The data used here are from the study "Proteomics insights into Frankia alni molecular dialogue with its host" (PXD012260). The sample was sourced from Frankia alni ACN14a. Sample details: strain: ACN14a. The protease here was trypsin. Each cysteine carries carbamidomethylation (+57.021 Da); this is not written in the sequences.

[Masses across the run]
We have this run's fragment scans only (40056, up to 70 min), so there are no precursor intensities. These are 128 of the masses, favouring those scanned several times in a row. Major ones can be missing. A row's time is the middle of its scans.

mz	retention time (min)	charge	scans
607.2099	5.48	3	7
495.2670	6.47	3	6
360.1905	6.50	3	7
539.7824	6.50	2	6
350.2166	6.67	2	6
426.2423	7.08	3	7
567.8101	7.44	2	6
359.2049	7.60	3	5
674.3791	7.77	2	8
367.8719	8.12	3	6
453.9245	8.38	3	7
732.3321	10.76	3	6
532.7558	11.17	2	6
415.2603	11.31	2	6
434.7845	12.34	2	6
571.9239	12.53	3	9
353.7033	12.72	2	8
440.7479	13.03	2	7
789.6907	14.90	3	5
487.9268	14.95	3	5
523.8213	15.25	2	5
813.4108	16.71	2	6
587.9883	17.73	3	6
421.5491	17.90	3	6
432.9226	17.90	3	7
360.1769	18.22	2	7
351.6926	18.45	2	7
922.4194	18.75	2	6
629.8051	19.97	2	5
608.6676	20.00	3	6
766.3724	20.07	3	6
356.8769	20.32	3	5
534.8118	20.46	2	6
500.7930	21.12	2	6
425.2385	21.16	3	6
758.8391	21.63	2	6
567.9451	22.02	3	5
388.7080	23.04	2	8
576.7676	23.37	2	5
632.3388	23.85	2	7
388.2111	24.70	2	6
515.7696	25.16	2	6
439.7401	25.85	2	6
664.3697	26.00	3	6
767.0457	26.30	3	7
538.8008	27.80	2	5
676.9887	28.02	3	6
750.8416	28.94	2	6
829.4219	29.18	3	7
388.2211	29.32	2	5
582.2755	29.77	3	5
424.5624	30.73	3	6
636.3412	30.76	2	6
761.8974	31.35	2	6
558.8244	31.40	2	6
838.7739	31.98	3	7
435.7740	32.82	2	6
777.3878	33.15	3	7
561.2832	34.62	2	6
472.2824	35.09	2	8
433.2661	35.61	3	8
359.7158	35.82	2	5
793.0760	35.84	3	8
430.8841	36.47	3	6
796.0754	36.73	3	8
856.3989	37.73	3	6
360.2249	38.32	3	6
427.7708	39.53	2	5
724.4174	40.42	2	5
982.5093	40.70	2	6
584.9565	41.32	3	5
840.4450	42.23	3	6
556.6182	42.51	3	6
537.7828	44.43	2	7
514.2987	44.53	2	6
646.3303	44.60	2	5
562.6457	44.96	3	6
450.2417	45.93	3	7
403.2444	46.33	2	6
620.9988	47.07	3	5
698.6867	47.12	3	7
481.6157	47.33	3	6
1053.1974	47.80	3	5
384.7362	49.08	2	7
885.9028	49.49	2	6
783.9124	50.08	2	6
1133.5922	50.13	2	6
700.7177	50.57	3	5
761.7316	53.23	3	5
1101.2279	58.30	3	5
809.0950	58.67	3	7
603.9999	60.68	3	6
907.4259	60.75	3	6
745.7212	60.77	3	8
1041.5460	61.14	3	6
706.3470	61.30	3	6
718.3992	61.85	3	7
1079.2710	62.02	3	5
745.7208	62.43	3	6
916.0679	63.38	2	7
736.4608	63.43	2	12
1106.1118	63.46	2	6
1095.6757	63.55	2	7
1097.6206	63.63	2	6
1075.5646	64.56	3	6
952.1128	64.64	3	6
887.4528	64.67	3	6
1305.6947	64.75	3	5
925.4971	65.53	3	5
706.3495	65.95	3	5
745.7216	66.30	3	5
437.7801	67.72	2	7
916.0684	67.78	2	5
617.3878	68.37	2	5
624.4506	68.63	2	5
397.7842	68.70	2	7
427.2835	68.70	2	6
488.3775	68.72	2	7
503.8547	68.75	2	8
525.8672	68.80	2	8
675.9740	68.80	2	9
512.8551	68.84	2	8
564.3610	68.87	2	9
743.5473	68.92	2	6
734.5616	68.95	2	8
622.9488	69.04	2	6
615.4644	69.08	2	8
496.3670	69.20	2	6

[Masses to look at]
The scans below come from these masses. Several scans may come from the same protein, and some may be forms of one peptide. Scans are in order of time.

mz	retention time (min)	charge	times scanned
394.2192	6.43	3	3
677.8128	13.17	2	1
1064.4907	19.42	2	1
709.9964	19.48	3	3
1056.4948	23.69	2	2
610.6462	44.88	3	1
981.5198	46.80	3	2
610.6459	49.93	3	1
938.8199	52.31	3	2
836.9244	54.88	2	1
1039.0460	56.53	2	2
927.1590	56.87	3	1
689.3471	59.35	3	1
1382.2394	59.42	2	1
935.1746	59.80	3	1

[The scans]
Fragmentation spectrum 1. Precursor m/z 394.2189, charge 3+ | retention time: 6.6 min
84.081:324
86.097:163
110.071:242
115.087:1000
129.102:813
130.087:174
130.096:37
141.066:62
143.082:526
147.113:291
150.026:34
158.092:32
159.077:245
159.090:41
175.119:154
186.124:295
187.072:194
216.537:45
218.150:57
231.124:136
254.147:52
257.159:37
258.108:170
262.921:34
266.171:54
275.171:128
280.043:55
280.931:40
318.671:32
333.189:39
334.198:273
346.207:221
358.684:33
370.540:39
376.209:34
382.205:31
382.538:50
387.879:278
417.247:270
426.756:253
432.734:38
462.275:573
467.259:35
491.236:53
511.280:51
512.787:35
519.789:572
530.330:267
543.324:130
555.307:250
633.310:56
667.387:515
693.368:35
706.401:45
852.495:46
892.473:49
What it could be:
- AADAGKHLAAGAK (confidence 0.99)
Source protein: Glyceraldehyde-3-phosphate dehydrogenase A (gapA, Q0RH05)
Interpreted peaks:
mz,ion
84.08,K-NH3 immonium
86.10,L/I immonium
110.07,H immonium
115.09,a2
129.10,y1-H2O
130.09,y1-NH3
143.08,b2
147.11,y1
159.08,internal AD-CO
186.12,internal GK
187.07,internal AD
218.15,y2
257.16,y6-NH3(2+)
258.11,b3
275.17,y3
334.20,y7(2+)
346.21,y4
370.54,y12(3+)
417.25,y5
426.76,y9(2+)
462.28,y10(2+)
511.28,y11-NH3(2+)
519.79,y11(2+)
530.33,y6
555.31,y12(2+)
633.31,b7-H2O
667.39,y7

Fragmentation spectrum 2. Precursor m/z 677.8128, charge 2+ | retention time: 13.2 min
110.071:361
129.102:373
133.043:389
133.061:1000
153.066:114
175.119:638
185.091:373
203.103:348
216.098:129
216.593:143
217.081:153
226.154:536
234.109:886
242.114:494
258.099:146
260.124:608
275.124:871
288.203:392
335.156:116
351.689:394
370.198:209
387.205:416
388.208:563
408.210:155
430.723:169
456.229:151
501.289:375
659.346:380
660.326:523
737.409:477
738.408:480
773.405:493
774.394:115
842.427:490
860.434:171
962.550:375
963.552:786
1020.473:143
What it could be:
- HHILSNASCTTN (confidence 0.99)
Source protein: Glyceraldehyde-3-phosphate dehydrogenase A (gapA, Q0RH05)
Interpreted peaks:
mz,ion
110.07,H immonium
133.04,C(cam) immonium
133.06,y1
185.09,internal TT-H2O
203.10,internal TT
216.10,y2-H2O
217.08,y2-NH3
234.11,y2
275.12,b2
335.16,y3
351.69,b6(2+)
370.20,b3-H2O
387.21,b7(2+)
388.21,b3
430.72,b8(2+)
501.29,b4
773.41,b7
842.43,b8-H2O
860.43,b8
1020.47,b9

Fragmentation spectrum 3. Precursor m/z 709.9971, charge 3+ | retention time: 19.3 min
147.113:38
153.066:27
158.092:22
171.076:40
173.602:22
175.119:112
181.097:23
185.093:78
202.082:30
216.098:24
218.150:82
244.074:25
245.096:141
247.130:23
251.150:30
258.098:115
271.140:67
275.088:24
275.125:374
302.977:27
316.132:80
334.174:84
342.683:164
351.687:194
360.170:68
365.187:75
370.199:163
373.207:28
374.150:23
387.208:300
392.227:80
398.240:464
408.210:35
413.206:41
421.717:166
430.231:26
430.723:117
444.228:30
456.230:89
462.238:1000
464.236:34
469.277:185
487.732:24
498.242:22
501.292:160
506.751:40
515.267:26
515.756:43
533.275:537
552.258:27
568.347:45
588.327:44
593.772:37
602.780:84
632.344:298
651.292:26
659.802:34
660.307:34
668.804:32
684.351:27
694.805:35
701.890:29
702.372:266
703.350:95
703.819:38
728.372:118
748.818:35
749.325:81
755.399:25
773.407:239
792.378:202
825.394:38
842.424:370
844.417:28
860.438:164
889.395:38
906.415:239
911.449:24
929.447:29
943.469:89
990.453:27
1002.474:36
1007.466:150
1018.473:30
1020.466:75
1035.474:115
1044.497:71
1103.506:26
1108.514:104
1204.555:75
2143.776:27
Compared with scan 2, this peptide measures about 773.36 Da heavier. The peaks in common include that scan's b2, b4, b6(2+), b7, b7(2+), b8, b8(2+) and b9. Moved by the same mass: that scan's y1 to 906.42 (y8 here), y2 to 1007.47 (y9 here), y3 to 1108.51 (y10 here).
What it could be:
- HHILSNASCTTNCVAPM[Oxidation]AK (confidence 0.99)
Source protein: Glyceraldehyde-3-phosphate dehydrogenase A (gapA, Q0RH05)
Interpreted peaks:
mz,ion
147.11,y1
202.08,internal SN
216.10,internal TN
218.15,y2
245.10,internal PM[Oxidation]
247.13,a2
251.15,b4(2+)
275.13,b2
316.13,internal APM[Oxidation]
342.68,b6-H2O(2+)
351.69,b6(2+)
365.19,y3
370.20,b3-H2O
374.15,internal NCV
387.21,b7(2+)
398.24,y4-CH4SO
421.72,b8-H2O(2+)
430.72,b8(2+)
444.23,y4-H2O
462.24,y4
469.28,y5-CH4SO
501.29,b4
533.28,y5
552.26,b10-H2O(2+)
568.35,y6-CH4SO
588.33,b5
602.78,b11-H2O(2+)
632.34,y6
659.80,b12-H2O(2+)
660.31,b12-H2O(2+) isotope
668.80,b12(2+)
684.35,b6-H2O
702.37,b6
728.37,y7-CH4SO
748.82,b13(2+)
755.40,b7-H2O
773.41,b7
792.38,y7
842.42,b8-H2O
860.44,b8
889.40,y8-NH3
906.42,y8
943.47,y9-CH4SO
990.45,y9-NH3
1002.47,b9-H2O
1007.47,y9
1020.47,b9
1103.51,b10-H2O
1108.51,y10
1204.56,b11-H2O

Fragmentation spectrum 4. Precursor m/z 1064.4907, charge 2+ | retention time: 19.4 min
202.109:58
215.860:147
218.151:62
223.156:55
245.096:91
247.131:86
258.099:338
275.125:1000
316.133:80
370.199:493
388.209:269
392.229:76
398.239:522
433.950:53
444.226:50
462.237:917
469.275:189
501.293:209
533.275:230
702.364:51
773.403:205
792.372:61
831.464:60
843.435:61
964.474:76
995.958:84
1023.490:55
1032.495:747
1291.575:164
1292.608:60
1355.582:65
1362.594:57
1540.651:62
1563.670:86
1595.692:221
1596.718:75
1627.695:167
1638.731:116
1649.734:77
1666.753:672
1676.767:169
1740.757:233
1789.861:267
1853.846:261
Same neutral mass as scan 3, in a different charge state and at about the same time. The peaks in common include scan 3's b2, b4, b6, b7, y2, y4, y5 and y7.
What it could be:
- HHILSNASCTTNCVAPM[Oxidation]AK (confidence 0.99)
Source protein: Glyceraldehyde-3-phosphate dehydrogenase A (gapA, Q0RH05)
Interpreted peaks:
mz,ion
218.15,y2
245.10,internal PM[Oxidation]
247.13,a2
275.13,b2
316.13,internal APM[Oxidation]
370.20,b3-H2O
388.21,b3
398.24,y4-CH4SO
444.23,y4-H2O
462.24,y4
469.28,y5-CH4SO
501.29,b4
533.28,y5
702.36,b6
773.40,b7
792.37,y7
995.96,y18(2+)
1032.50,parent-CH4SO(2+)
1291.58,y12-CH4SO
1355.58,y12
1540.65,y14
1595.69,b14
1627.70,y15
1666.75,b15
1676.77,y16-CH4SO
1740.76,y16
1789.86,y17-CH4SO
1853.85,y17

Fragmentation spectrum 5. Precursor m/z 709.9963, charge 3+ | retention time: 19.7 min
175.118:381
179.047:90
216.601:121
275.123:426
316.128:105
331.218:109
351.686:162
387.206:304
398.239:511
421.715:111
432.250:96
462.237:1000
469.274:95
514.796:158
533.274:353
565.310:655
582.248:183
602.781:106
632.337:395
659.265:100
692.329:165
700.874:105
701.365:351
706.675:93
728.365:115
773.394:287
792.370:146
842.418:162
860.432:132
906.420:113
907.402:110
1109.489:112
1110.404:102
Same neutral mass as scan 4, in a different charge state and at about the same time. Recurring here: that scan's b2, b7, y4, y5 and y7.
What it could be:
- HHILSNASCTTNCVAPM[Oxidation]AK (confidence 0.99)
Source protein: Glyceraldehyde-3-phosphate dehydrogenase A (gapA, Q0RH05)
Interpreted peaks:
mz,ion
275.12,b2
351.69,b6(2+)
387.21,b7(2+)
398.24,y4-CH4SO
421.72,b8-H2O(2+)
462.24,y4
469.27,y5-CH4SO
533.27,y5
602.78,b11-H2O(2+)
632.34,y6
773.39,b7
792.37,y7
842.42,b8-H2O
860.43,b8
906.42,y8

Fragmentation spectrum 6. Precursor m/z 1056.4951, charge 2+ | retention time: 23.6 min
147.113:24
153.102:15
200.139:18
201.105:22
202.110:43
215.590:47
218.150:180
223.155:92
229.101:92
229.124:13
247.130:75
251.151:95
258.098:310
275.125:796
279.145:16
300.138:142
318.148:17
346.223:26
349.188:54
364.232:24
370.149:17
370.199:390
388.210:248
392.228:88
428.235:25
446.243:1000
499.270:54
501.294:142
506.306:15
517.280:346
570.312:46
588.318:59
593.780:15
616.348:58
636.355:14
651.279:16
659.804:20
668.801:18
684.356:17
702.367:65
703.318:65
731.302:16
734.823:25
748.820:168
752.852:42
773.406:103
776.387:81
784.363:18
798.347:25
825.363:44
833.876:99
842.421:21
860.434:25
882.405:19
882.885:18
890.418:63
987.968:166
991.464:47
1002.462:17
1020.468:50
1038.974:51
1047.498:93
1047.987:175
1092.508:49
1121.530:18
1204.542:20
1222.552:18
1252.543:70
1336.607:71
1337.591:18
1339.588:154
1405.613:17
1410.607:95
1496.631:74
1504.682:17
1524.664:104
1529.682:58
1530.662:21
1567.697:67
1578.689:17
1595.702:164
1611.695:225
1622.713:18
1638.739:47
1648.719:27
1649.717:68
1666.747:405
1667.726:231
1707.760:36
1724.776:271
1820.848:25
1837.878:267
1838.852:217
Relative to scan 4, this peptide measures about 15.99 Da lighter. Shared peaks include scan 4's b2, b3, b4, b6, b7, b14, b15 and y2. Shifted by that mass: scan 4's y4 to 446.24, y5 to 517.28, y7 to 776.39, y12 to 1339.59, y14 to 1524.66.
What it could be:
- HHILSNASCTTNCVAPMAK (confidence 0.99)
Source protein: Glyceraldehyde-3-phosphate dehydrogenase A (gapA, Q0RH05)
Interpreted peaks:
mz,ion
147.11,y1
200.14,y2-H2O
201.11,internal PM-CO
218.15,y2
223.16,internal HI-CO
229.10,internal PM
247.13,a2
251.15,internal HI
275.13,b2
300.14,internal APM
349.19,y3
364.23,internal HIL
370.20,b3-H2O
388.21,b3
428.24,y4-H2O
446.24,y4
501.29,b4
517.28,y5
570.31,b5-H2O
588.32,b5
616.35,y6
659.80,b12-H2O(2+)
668.80,b12(2+)
684.36,b6-H2O
702.37,b6
748.82,b13(2+)
773.41,b7
776.39,y7
798.35,b14(2+)
825.36,b15-NH3(2+)
833.88,b15(2+)
842.42,b8-H2O
860.43,b8
882.41,b16(2+)
890.42,y8
987.97,y18(2+)
991.46,y9
1002.46,b9-H2O
1020.47,b9
1047.50,parent-H2O(2+)
1047.99,parent-NH3(2+)
1092.51,y10
1121.53,b10
1204.54,b11-H2O
1222.55,b11
1252.54,y11
1336.61,b12
1339.59,y12
1410.61,y13
1496.63,b13
1524.66,y14
1578.69,b14-NH3
1595.70,b14
1611.70,y15
1638.74,a15
1648.72,b15-H2O
1649.72,b15-NH3
1666.75,b15
1707.76,y16-NH3
1724.78,y16
1820.85,y17-NH3
1837.88,y17

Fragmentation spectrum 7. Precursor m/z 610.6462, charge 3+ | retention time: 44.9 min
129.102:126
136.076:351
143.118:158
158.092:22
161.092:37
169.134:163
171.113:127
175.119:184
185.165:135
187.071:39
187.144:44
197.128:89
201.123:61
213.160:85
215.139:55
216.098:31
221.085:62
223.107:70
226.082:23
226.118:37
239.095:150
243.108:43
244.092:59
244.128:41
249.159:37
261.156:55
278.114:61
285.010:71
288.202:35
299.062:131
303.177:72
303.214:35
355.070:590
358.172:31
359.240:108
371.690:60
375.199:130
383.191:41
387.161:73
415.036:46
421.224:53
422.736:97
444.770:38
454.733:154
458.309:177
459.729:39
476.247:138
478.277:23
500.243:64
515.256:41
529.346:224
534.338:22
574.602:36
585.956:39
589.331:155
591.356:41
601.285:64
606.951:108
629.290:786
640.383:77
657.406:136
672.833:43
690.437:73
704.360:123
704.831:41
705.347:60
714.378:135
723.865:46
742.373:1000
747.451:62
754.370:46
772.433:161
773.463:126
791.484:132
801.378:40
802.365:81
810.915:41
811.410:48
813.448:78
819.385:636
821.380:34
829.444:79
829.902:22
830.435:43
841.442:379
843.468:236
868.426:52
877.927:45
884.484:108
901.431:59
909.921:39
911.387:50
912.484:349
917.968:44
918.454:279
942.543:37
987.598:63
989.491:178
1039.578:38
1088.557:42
What it could be:
- RDDLEIVAVN[Deamidated]DLTNNK (confidence 0.95)
Source protein: Glyceraldehyde-3-phosphate dehydrogenase A (gapA, Q0RH05)
Interpreted peaks:
mz,ion
129.10,y1-H2O
143.12,internal VA-CO
171.11,internal VA
185.17,internal IV-CO
187.14,internal LT-CO
197.13,internal LT-H2O
213.16,internal IV
215.14,internal LT
216.10,internal TN
244.13,y2-NH3
261.16,y2
358.17,y3-NH3
371.69,b6(2+)
375.20,y3
387.16,b3
421.22,b7(2+)
459.73,y8(2+)
476.25,y4
500.24,b4
589.33,y5
629.29,b5
704.36,y6
714.38,a6
742.37,b6
801.38,y7-H2O
802.37,y7-NH3
813.45,a7
819.39,y7
841.44,b7
884.48,a8
901.43,y8-NH3
912.48,b8
918.45,y8
989.49,y9
1088.56,y10

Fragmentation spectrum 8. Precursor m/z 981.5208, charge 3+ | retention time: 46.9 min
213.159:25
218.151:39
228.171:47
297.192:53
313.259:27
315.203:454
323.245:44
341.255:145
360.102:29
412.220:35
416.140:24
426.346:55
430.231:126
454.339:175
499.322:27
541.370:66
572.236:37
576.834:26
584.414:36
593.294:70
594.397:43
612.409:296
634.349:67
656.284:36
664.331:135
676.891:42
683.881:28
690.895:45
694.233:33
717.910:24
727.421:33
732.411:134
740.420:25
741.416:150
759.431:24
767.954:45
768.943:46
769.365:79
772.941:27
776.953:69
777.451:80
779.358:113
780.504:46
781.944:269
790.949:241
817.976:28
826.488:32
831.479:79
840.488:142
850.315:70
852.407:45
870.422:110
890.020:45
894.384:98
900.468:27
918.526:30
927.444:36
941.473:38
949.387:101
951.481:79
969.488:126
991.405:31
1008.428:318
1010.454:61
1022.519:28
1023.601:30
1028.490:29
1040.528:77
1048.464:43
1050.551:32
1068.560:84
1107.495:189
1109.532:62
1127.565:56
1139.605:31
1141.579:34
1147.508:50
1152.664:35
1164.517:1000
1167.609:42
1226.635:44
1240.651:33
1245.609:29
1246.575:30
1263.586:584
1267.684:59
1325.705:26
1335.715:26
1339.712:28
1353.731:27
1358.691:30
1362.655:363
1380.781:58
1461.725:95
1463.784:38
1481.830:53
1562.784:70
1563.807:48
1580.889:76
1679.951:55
What it could be:
- KVIISAPAKDEDLTVVVGVNDDAYDPAK (confidence 0.99)
Source protein: Glyceraldehyde-3-phosphate dehydrogenase A (gapA, Q0RH05)
Interpreted peaks:
mz,ion
213.16,internal VI
218.15,y2
228.17,b2
297.19,y3-H2O
313.26,a3
315.20,y3
323.25,b3-H2O
341.26,b3
360.10,internal DED
412.22,y4-H2O
416.14,internal NDDA
426.35,a4
430.23,y4
454.34,b4
541.37,b5
576.83,b11(2+)
584.41,a6
593.29,y5
594.40,b6-H2O
612.41,b6
634.35,b12(2+)
664.33,y6
690.90,b13(2+)
732.41,b14-H2O(2+)
741.42,b14(2+)
779.36,y7
780.50,b8
781.94,b15-H2O(2+)
790.95,b15(2+)
831.48,b16-H2O(2+)
840.49,b16(2+)
890.02,b17(2+)
894.38,y8
918.53,b18(2+)
991.41,y9-NH3
1008.43,y9
1107.50,y10
1152.66,b11
1164.52,y11
1263.59,y12
1267.68,b12
1362.66,y13
1380.78,b13
1461.73,y14
1481.83,b14
1562.78,y15
1580.89,b15
1679.95,b16

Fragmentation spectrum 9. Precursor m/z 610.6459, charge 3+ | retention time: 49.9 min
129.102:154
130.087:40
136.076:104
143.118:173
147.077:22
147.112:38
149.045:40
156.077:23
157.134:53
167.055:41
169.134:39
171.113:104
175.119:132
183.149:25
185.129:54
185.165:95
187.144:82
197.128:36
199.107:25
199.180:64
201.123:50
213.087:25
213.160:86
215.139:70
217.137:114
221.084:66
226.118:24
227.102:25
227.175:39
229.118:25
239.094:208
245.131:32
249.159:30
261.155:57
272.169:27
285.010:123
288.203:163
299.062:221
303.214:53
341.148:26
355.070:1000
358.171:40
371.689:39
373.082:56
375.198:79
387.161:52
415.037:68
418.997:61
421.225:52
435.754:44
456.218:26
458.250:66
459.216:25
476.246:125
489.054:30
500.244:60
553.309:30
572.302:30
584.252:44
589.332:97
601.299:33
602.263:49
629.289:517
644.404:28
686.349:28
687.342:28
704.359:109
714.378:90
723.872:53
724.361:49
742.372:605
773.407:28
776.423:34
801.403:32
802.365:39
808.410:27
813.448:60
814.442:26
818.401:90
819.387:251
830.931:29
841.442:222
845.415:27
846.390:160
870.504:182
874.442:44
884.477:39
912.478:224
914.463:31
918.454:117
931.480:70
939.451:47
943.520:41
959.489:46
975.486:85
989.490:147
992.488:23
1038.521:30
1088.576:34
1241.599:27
Same precursor as scan 7, but 5 min later. The peaks in common include that scan's y2, y3, y4, y5, y6, y7, y8 and y9.
What it could be:
- RDDLEIVAVN[Deamidated]DLTNNK (confidence 0.99)
Source protein: Glyceraldehyde-3-phosphate dehydrogenase A (gapA, Q0RH05)
Interpreted peaks:
mz,ion
129.10,y1-H2O
130.09,y1-NH3
147.11,y1
261.16,y2
358.17,y3-NH3
371.69,b6(2+)
375.20,y3
387.16,b3
421.23,b7(2+)
459.22,y4-NH3
476.25,y4
500.24,b4
572.30,y5-NH3
589.33,y5
629.29,b5
686.35,y6-H2O
704.36,y6
714.38,a6
724.36,b6-H2O
742.37,b6
802.37,y7-NH3
813.45,a7
819.39,y7
841.44,b7
912.48,b8
918.45,y8
989.49,y9
1241.60,b11

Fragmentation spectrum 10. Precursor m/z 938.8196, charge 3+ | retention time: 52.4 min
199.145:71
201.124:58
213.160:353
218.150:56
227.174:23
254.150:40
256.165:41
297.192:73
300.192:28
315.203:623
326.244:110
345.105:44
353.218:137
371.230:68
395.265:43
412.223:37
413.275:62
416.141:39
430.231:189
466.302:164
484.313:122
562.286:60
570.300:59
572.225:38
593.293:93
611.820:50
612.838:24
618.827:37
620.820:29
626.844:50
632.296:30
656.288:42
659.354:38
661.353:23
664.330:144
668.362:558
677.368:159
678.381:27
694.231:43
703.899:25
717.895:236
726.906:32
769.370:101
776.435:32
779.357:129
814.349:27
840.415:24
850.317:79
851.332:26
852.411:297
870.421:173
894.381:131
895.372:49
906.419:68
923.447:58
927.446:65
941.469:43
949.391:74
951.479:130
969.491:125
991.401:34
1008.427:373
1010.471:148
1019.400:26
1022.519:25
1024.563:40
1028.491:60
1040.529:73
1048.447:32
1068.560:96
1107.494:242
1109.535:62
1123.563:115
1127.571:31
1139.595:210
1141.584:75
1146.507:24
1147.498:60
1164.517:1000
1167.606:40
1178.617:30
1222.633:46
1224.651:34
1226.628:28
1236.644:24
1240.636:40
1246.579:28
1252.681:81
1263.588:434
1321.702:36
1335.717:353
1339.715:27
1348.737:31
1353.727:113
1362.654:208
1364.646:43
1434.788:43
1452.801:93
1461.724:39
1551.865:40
Against scan 8, the neutral mass is about 128.10 Da lighter. Recurring here: that scan's y7, y8, y9, y10, y11, y12, y13 and y14. Shifted by that mass: that scan's b4 to 326.24 (b3 here), b5 to 413.28 (b4 here), b6 to 484.31 (b5 here), b11 to 1024.56 (b10 here), b12 to 1139.60 (b11 here).
What it could be:
- VIISAPAKDEDLTVVVGVNDDAYDPAK (confidence 0.99)
Source protein: Glyceraldehyde-3-phosphate dehydrogenase A (gapA, Q0RH05)
Interpreted peaks:
mz,ion
199.15,internal VV
201.12,y2-NH3
213.16,b2
218.15,y2
227.17,internal II
256.17,internal VVG
297.19,y3-H2O
300.19,internal TVV
315.20,y3
326.24,b3
345.11,internal NDD
395.27,b4-H2O
412.22,y4-H2O
413.28,b4
416.14,internal NDDA
430.23,y4
466.30,b5-H2O
484.31,b5
570.30,b11(2+)
593.29,y5
626.84,b12(2+)
632.30,y12(2+)
656.29,internal PAKDED
664.33,y6
668.36,b13-H2O(2+)
677.37,b13(2+)
717.90,b14-H2O(2+)
726.91,b14(2+)
776.44,b15(2+)
779.36,y7
894.38,y8
991.40,y9-NH3
1008.43,y9
1024.56,b10
1107.49,y10
1139.60,b11
1146.51,y11-H2O
1147.50,y11-NH3
1164.52,y11
1252.68,b12
1263.59,y12
1335.72,b13-H2O
1353.73,b13
1362.65,y13
1434.79,b14-H2O
1452.80,b14
1461.72,y14
1551.87,b15

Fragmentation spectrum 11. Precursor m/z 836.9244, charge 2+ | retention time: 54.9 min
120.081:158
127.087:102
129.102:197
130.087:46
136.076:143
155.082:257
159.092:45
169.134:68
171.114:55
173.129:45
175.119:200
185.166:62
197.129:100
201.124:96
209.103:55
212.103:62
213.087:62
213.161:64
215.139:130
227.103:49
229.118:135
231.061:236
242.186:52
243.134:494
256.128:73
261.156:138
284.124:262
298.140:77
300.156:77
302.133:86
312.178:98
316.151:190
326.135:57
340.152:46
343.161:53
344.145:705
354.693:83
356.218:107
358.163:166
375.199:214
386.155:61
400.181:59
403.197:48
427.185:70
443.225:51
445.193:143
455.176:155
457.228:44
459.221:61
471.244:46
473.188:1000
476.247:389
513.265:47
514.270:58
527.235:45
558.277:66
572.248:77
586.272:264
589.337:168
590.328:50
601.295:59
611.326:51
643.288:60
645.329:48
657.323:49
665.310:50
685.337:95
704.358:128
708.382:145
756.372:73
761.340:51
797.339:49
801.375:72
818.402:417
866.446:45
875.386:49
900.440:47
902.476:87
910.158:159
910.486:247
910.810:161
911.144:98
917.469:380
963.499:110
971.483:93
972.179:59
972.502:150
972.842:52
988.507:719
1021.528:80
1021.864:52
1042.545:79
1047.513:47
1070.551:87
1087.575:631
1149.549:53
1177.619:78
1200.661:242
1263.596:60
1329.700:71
Relative to scan 9, the neutral mass is about 157.08 Da lighter. The peaks in common include scan 9's y2, y3, y4 and y6.
What it could be:
- DDLEIVAVNDLTNNK (confidence 0.99)
Source protein: Glyceraldehyde-3-phosphate dehydrogenase A (gapA, Q0RH05)
Interpreted peaks:
mz,ion
129.10,y1-H2O
130.09,y1-NH3
171.11,internal VA
185.17,internal IV-CO
197.13,internal LT-H2O
201.12,internal DL-CO
213.16,internal IV
215.14,internal LT
229.12,internal DL
231.06,b2
243.13,internal LE
261.16,y2
316.15,a3
326.14,b3-H2O
340.15,internal DLE-H2O
343.16,internal NDL
344.15,b3
356.22,internal LEI
358.16,internal DLE
375.20,y3
400.18,internal AVND
443.23,internal LTNN
445.19,a4
455.18,b4-H2O
459.22,y4-NH3
471.24,internal DLEI
473.19,b4
476.25,y4
558.28,a5
586.27,b5
685.34,b6
704.36,y6
756.37,b7
801.38,y7-NH3
818.40,y7
900.44,y8-NH3
917.47,y8
971.48,y9-NH3
988.51,y9
1070.55,y10-NH3
1087.58,y10
1200.66,y11
1329.70,y12

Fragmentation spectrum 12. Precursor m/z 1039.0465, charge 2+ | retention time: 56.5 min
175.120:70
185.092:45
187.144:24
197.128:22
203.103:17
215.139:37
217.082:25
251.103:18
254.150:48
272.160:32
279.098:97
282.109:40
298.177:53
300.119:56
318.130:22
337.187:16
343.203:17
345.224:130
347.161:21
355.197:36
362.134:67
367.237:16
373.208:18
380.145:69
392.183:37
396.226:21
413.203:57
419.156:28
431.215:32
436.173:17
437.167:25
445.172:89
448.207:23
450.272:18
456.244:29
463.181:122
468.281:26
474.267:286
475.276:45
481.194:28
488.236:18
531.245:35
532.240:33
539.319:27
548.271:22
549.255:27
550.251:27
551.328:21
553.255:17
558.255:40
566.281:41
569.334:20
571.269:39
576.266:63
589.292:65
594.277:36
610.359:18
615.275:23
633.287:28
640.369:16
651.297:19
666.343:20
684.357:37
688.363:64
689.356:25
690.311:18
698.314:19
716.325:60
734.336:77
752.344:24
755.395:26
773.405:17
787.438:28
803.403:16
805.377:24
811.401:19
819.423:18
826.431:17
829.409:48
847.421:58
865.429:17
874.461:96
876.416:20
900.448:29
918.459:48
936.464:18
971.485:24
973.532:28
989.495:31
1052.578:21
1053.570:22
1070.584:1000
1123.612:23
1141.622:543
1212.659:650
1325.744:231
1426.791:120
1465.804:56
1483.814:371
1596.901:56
What it could be:
- YDTTLGTLAAPVSVVDEGIR (confidence 0.99)
Source protein: Glyceraldehyde-3-phosphate dehydrogenase A (gapA, Q0RH05)
Interpreted peaks:
mz,ion
175.12,y1
185.09,internal TT-H2O
187.14,internal TL-CO
197.13,internal PV
203.10,internal TT
215.14,internal TL
217.08,internal DT
251.10,a2
254.15,internal TLG-H2O
272.16,internal TLG
279.10,b2
300.12,internal DTT-H2O
318.13,internal DTT
345.22,y3
355.20,internal APVS
362.13,b3-H2O
373.21,internal TTLG
380.15,b3
431.22,internal DTTL
463.18,b4-H2O
474.27,y4
481.19,b4
566.28,a5
576.27,b5-H2O
589.29,y5
594.28,b5
633.29,b6-H2O
651.30,b6
688.36,y6
734.34,b7-H2O
752.34,b7
787.44,y7
847.42,b8-H2O
865.43,b8
874.46,y8
918.46,b9-H2O
936.46,b9
973.53,y9
989.50,b10-H2O
1052.58,y10-H2O
1070.58,y10
1123.61,y11-H2O
1141.62,y11
1212.66,y12
1325.74,y13
1426.79,y14
1465.80,y15-H2O
1483.81,y15
1596.90,y16

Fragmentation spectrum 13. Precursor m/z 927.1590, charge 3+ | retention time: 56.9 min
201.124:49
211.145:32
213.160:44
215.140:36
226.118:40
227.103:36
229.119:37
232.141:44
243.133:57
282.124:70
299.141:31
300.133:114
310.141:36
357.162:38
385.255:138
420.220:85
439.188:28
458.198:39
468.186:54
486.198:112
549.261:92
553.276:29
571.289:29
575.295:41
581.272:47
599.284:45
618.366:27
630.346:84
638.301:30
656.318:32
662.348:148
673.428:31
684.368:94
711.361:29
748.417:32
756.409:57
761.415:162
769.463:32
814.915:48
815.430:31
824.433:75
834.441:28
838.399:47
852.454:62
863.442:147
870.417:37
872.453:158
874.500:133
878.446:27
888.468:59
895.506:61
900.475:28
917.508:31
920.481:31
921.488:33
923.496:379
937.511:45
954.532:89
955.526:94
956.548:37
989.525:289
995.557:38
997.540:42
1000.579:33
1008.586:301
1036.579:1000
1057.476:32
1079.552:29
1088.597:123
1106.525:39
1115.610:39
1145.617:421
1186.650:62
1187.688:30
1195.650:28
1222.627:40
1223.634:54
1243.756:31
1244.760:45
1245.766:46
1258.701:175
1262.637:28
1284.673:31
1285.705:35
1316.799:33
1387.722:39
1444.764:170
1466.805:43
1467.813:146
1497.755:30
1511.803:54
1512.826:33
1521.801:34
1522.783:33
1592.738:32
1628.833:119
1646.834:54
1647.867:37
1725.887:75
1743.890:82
What it could be:
- VLAERDPAALPW[Oxidation]GELGVDIVIESTGR (confidence 0.90)
Source protein: Glyceraldehyde-3-phosphate dehydrogenase A (gapA, Q0RH05)
Interpreted peaks:
mz,ion
201.12,internal DI-CO
211.15,internal LP
213.16,b2
215.14,internal EL-CO
229.12,internal DI
232.14,y2
243.13,internal EL
300.13,internal PW[Oxidation]
420.22,y4
486.20,internal PW[Oxidation]GE
549.26,y5
599.28,internal PW[Oxidation]GEL
662.35,y6
684.37,b6
761.42,y7
814.92,y15-H2O(2+)
834.44,b8-H2O
852.45,b8
863.44,y16-H2O(2+)
872.45,y16(2+)
874.50,y8
920.48,y17-NH3(2+)
921.49,parent-NH3(3+)
923.50,b9
989.53,y9
1008.59,a10
1036.58,b10
1088.60,y10
1145.62,y11
1258.70,y12
1444.76,y14
1628.83,y15-H2O
1646.83,y15
1725.89,y16-H2O
1743.89,y16

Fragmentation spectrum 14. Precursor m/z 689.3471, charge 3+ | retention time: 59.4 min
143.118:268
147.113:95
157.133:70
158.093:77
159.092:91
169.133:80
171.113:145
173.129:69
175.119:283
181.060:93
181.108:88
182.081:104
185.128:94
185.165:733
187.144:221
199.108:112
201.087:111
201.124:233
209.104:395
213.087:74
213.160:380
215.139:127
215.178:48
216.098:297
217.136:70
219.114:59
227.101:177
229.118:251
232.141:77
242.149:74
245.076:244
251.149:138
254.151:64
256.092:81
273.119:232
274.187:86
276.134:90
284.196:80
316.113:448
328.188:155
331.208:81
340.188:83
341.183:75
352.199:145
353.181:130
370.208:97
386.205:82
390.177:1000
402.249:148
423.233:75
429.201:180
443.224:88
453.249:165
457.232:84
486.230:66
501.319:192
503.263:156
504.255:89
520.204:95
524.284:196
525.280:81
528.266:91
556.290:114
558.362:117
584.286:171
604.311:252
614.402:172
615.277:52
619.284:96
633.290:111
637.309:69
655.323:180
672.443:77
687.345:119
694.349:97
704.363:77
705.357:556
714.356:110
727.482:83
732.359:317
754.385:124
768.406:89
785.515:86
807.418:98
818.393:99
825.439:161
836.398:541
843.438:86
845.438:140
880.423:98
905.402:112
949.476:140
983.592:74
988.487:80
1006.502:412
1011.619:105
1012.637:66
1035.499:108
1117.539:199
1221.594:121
What it could be:
- VLDEAFGISQGLMTTIHAY (confidence 0.99)
Source protein: Glyceraldehyde-3-phosphate dehydrogenase A (gapA, Q0RH05)
Interpreted peaks:
mz,ion
182.08,y1
185.17,a2
213.16,b2
273.12,internal SQG
276.13,internal AFG
316.11,internal DEA
328.19,b3
352.20,internal TIH
353.18,y6(2+)
386.21,internal GISQ
390.18,y3
423.23,internal TIHA
429.20,internal LDEA
453.25,internal TTIH
457.23,b4
503.26,y4
528.27,b5
604.31,y5
687.35,y6-H2O
704.36,a7
705.36,y6
714.36,b7-H2O
732.36,b7
818.39,y7-H2O
836.40,y7
845.44,b8
949.48,y8
988.49,y9-H2O
1006.50,y9
1117.54,b11
1221.59,y11

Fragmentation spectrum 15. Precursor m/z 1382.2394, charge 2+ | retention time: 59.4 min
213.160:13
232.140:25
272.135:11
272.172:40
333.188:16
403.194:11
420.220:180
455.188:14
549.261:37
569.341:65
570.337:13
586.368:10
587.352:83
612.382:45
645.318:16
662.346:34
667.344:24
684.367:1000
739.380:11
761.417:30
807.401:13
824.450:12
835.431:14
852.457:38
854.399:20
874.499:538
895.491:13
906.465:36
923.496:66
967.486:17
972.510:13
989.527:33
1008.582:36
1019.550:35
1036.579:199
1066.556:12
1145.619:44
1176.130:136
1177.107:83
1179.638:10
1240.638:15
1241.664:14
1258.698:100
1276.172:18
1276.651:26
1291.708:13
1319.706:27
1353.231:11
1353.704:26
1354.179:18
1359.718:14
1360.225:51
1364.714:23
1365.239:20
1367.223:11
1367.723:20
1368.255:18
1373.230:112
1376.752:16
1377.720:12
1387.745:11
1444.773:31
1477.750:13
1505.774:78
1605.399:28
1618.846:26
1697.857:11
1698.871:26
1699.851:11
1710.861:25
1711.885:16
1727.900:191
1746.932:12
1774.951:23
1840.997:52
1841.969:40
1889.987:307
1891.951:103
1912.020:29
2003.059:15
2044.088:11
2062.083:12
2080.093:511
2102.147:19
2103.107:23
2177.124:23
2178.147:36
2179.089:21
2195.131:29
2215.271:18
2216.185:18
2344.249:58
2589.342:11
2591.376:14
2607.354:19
Relative to scan 13, this peptide measures about 15.99 Da lighter. Recurring here: scan 13's y5, y6, y7, y8, y9, y11, y12 and y14. Shifted by that mass: that scan's y16 to 1727.90.
What it could be:
- VLAERDPAALPWGELGVDIVIESTGR (confidence 0.99)
Source protein: Glyceraldehyde-3-phosphate dehydrogenase A (gapA, Q0RH05)
Interpreted peaks:
mz,ion
213.16,b2
232.14,y2
272.14,internal RD
333.19,y3
403.19,y4-NH3
420.22,y4
549.26,y5
569.34,b5
645.32,y6-NH3
662.35,y6
667.34,b6-NH3
684.37,b6
761.42,y7
835.43,b8-NH3
852.46,b8
874.50,y8
906.47,b9-NH3
923.50,b9
972.51,y9-NH3
989.53,y9
1008.58,a10
1019.55,b10-NH3
1036.58,b10
1145.62,y11
1176.13,y22(2+)
1240.64,y23(2+)
1241.66,y12-NH3
1258.70,y12
1276.17,y24(2+)
1291.71,a12
1319.71,b12
1359.72,b13-NH3
1373.23,parent-H2O(2+)
1387.75,y13
1444.77,y14
1505.77,b14
1618.85,b15
1710.86,y16-NH3
1727.90,y16
1774.95,b17
1841.00,y17
1889.99,b18
1912.02,y18
2003.06,b19
2062.08,y20-H2O
2080.09,y20
2102.15,b20
2177.12,y21-H2O
2195.13,y21
2344.25,b22
2589.34,b25

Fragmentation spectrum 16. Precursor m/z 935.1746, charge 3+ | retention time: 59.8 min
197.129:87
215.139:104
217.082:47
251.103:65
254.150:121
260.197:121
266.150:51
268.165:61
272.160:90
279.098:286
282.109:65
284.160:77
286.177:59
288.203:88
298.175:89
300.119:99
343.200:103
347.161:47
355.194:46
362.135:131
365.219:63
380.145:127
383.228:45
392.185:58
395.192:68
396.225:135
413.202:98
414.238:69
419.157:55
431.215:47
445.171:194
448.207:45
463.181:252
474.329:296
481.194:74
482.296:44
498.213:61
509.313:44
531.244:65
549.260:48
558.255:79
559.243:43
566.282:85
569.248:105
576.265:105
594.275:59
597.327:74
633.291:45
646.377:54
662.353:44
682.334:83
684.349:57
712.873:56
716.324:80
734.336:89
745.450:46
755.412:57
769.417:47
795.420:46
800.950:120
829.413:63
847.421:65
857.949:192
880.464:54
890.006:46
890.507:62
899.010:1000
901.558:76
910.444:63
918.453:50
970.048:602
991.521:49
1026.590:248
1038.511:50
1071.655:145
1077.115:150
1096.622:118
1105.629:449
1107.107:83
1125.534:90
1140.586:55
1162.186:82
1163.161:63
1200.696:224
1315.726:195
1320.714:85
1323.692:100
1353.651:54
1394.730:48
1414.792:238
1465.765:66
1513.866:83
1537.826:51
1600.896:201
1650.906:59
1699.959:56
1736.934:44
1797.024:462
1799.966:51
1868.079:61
Compared with scan 12, the neutral mass is about 726.42 Da heavier. Recurring here: scan 12's b2, b3, b4 and b5. Shifted by that mass: scan 12's y1 to 901.56 (y8 here), y3 to 1071.66 (y10 here), y4 to 1200.70 (y11 here), y5 to 1315.73 (y12 here), y6 to 1414.79 (y13 here).
What it could be:
- YDTTLGTLAAPVSVVDEGIRVGDTLIK (confidence 0.99)
Source protein: Glyceraldehyde-3-phosphate dehydrogenase A (gapA, Q0RH05)
Interpreted peaks:
mz,ion
197.13,internal PV
215.14,internal TL
217.08,internal DT
251.10,a2
254.15,internal TLG-H2O
260.20,y2
266.15,internal PVS-H2O
268.17,internal APV
272.16,internal TLG
279.10,b2
284.16,internal PVS
286.18,y5-H2O(2+)
343.20,internal GTLA
362.14,b3-H2O
380.15,b3
383.23,internal PVSV
431.22,internal DTTL
463.18,b4-H2O
474.33,y4
481.19,b4
482.30,internal PVSVV
566.28,a5
576.27,b5-H2O
594.28,b5
597.33,internal PVSVVD
633.29,b6-H2O
646.38,y6
734.34,b7-H2O
745.45,y7
800.95,y15(2+)
847.42,b8-H2O
890.01,y17-H2O(2+)
890.51,y17-NH3(2+)
899.01,y17(2+)
901.56,y8
918.45,b9-H2O
970.05,y19(2+)
1026.59,y20(2+)
1071.66,y10
1077.12,y21(2+)
1096.62,y22-H2O(2+)
1105.63,y22(2+)
1200.70,y11
1315.73,y12
1320.71,y26(2+)
1414.79,y13
1513.87,y14
1600.90,y15
1699.96,y16
1797.02,y17

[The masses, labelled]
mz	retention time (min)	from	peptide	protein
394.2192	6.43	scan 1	AADAGKHLAAGAK	gapA
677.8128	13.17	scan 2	HHILSNASCTTN	gapA
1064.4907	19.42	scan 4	HHILSNASCTTNCVAPM[Oxidation]AK	gapA
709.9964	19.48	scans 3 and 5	HHILSNASCTTNCVAPM[Oxidation]AK	gapA
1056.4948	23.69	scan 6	HHILSNASCTTNCVAPMAK	gapA
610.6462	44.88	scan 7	RDDLEIVAVN[Deamidated]DLTNNK	gapA
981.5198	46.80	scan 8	KVIISAPAKDEDLTVVVGVNDDAYDPAK	gapA
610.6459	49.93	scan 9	RDDLEIVAVN[Deamidated]DLTNNK	gapA
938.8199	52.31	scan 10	VIISAPAKDEDLTVVVGVNDDAYDPAK	gapA
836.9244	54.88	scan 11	DDLEIVAVNDLTNNK	gapA
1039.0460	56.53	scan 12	YDTTLGTLAAPVSVVDEGIR	gapA
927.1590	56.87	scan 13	VLAERDPAALPW[Oxidation]GELGVDIVIESTGR	gapA
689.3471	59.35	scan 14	VLDEAFGISQGLMTTIHAY	gapA
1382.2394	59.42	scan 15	VLAERDPAALPWGELGVDIVIESTGR	gapA
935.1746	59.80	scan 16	YDTTLGTLAAPVSVVDEGIRVGDTLIK	gapA

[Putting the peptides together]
- Scans 1, 2, 3, 4, 5, 6, 7, 8, 9, 10, 11, 12, 13, 14, 15 and 16: 11 peptides of Glyceraldehyde-3-phosphate dehydrogenase A (gapA, Q0RH05). These scans cover residues 26-41, 49-101 and 105-183 of its 335 residues.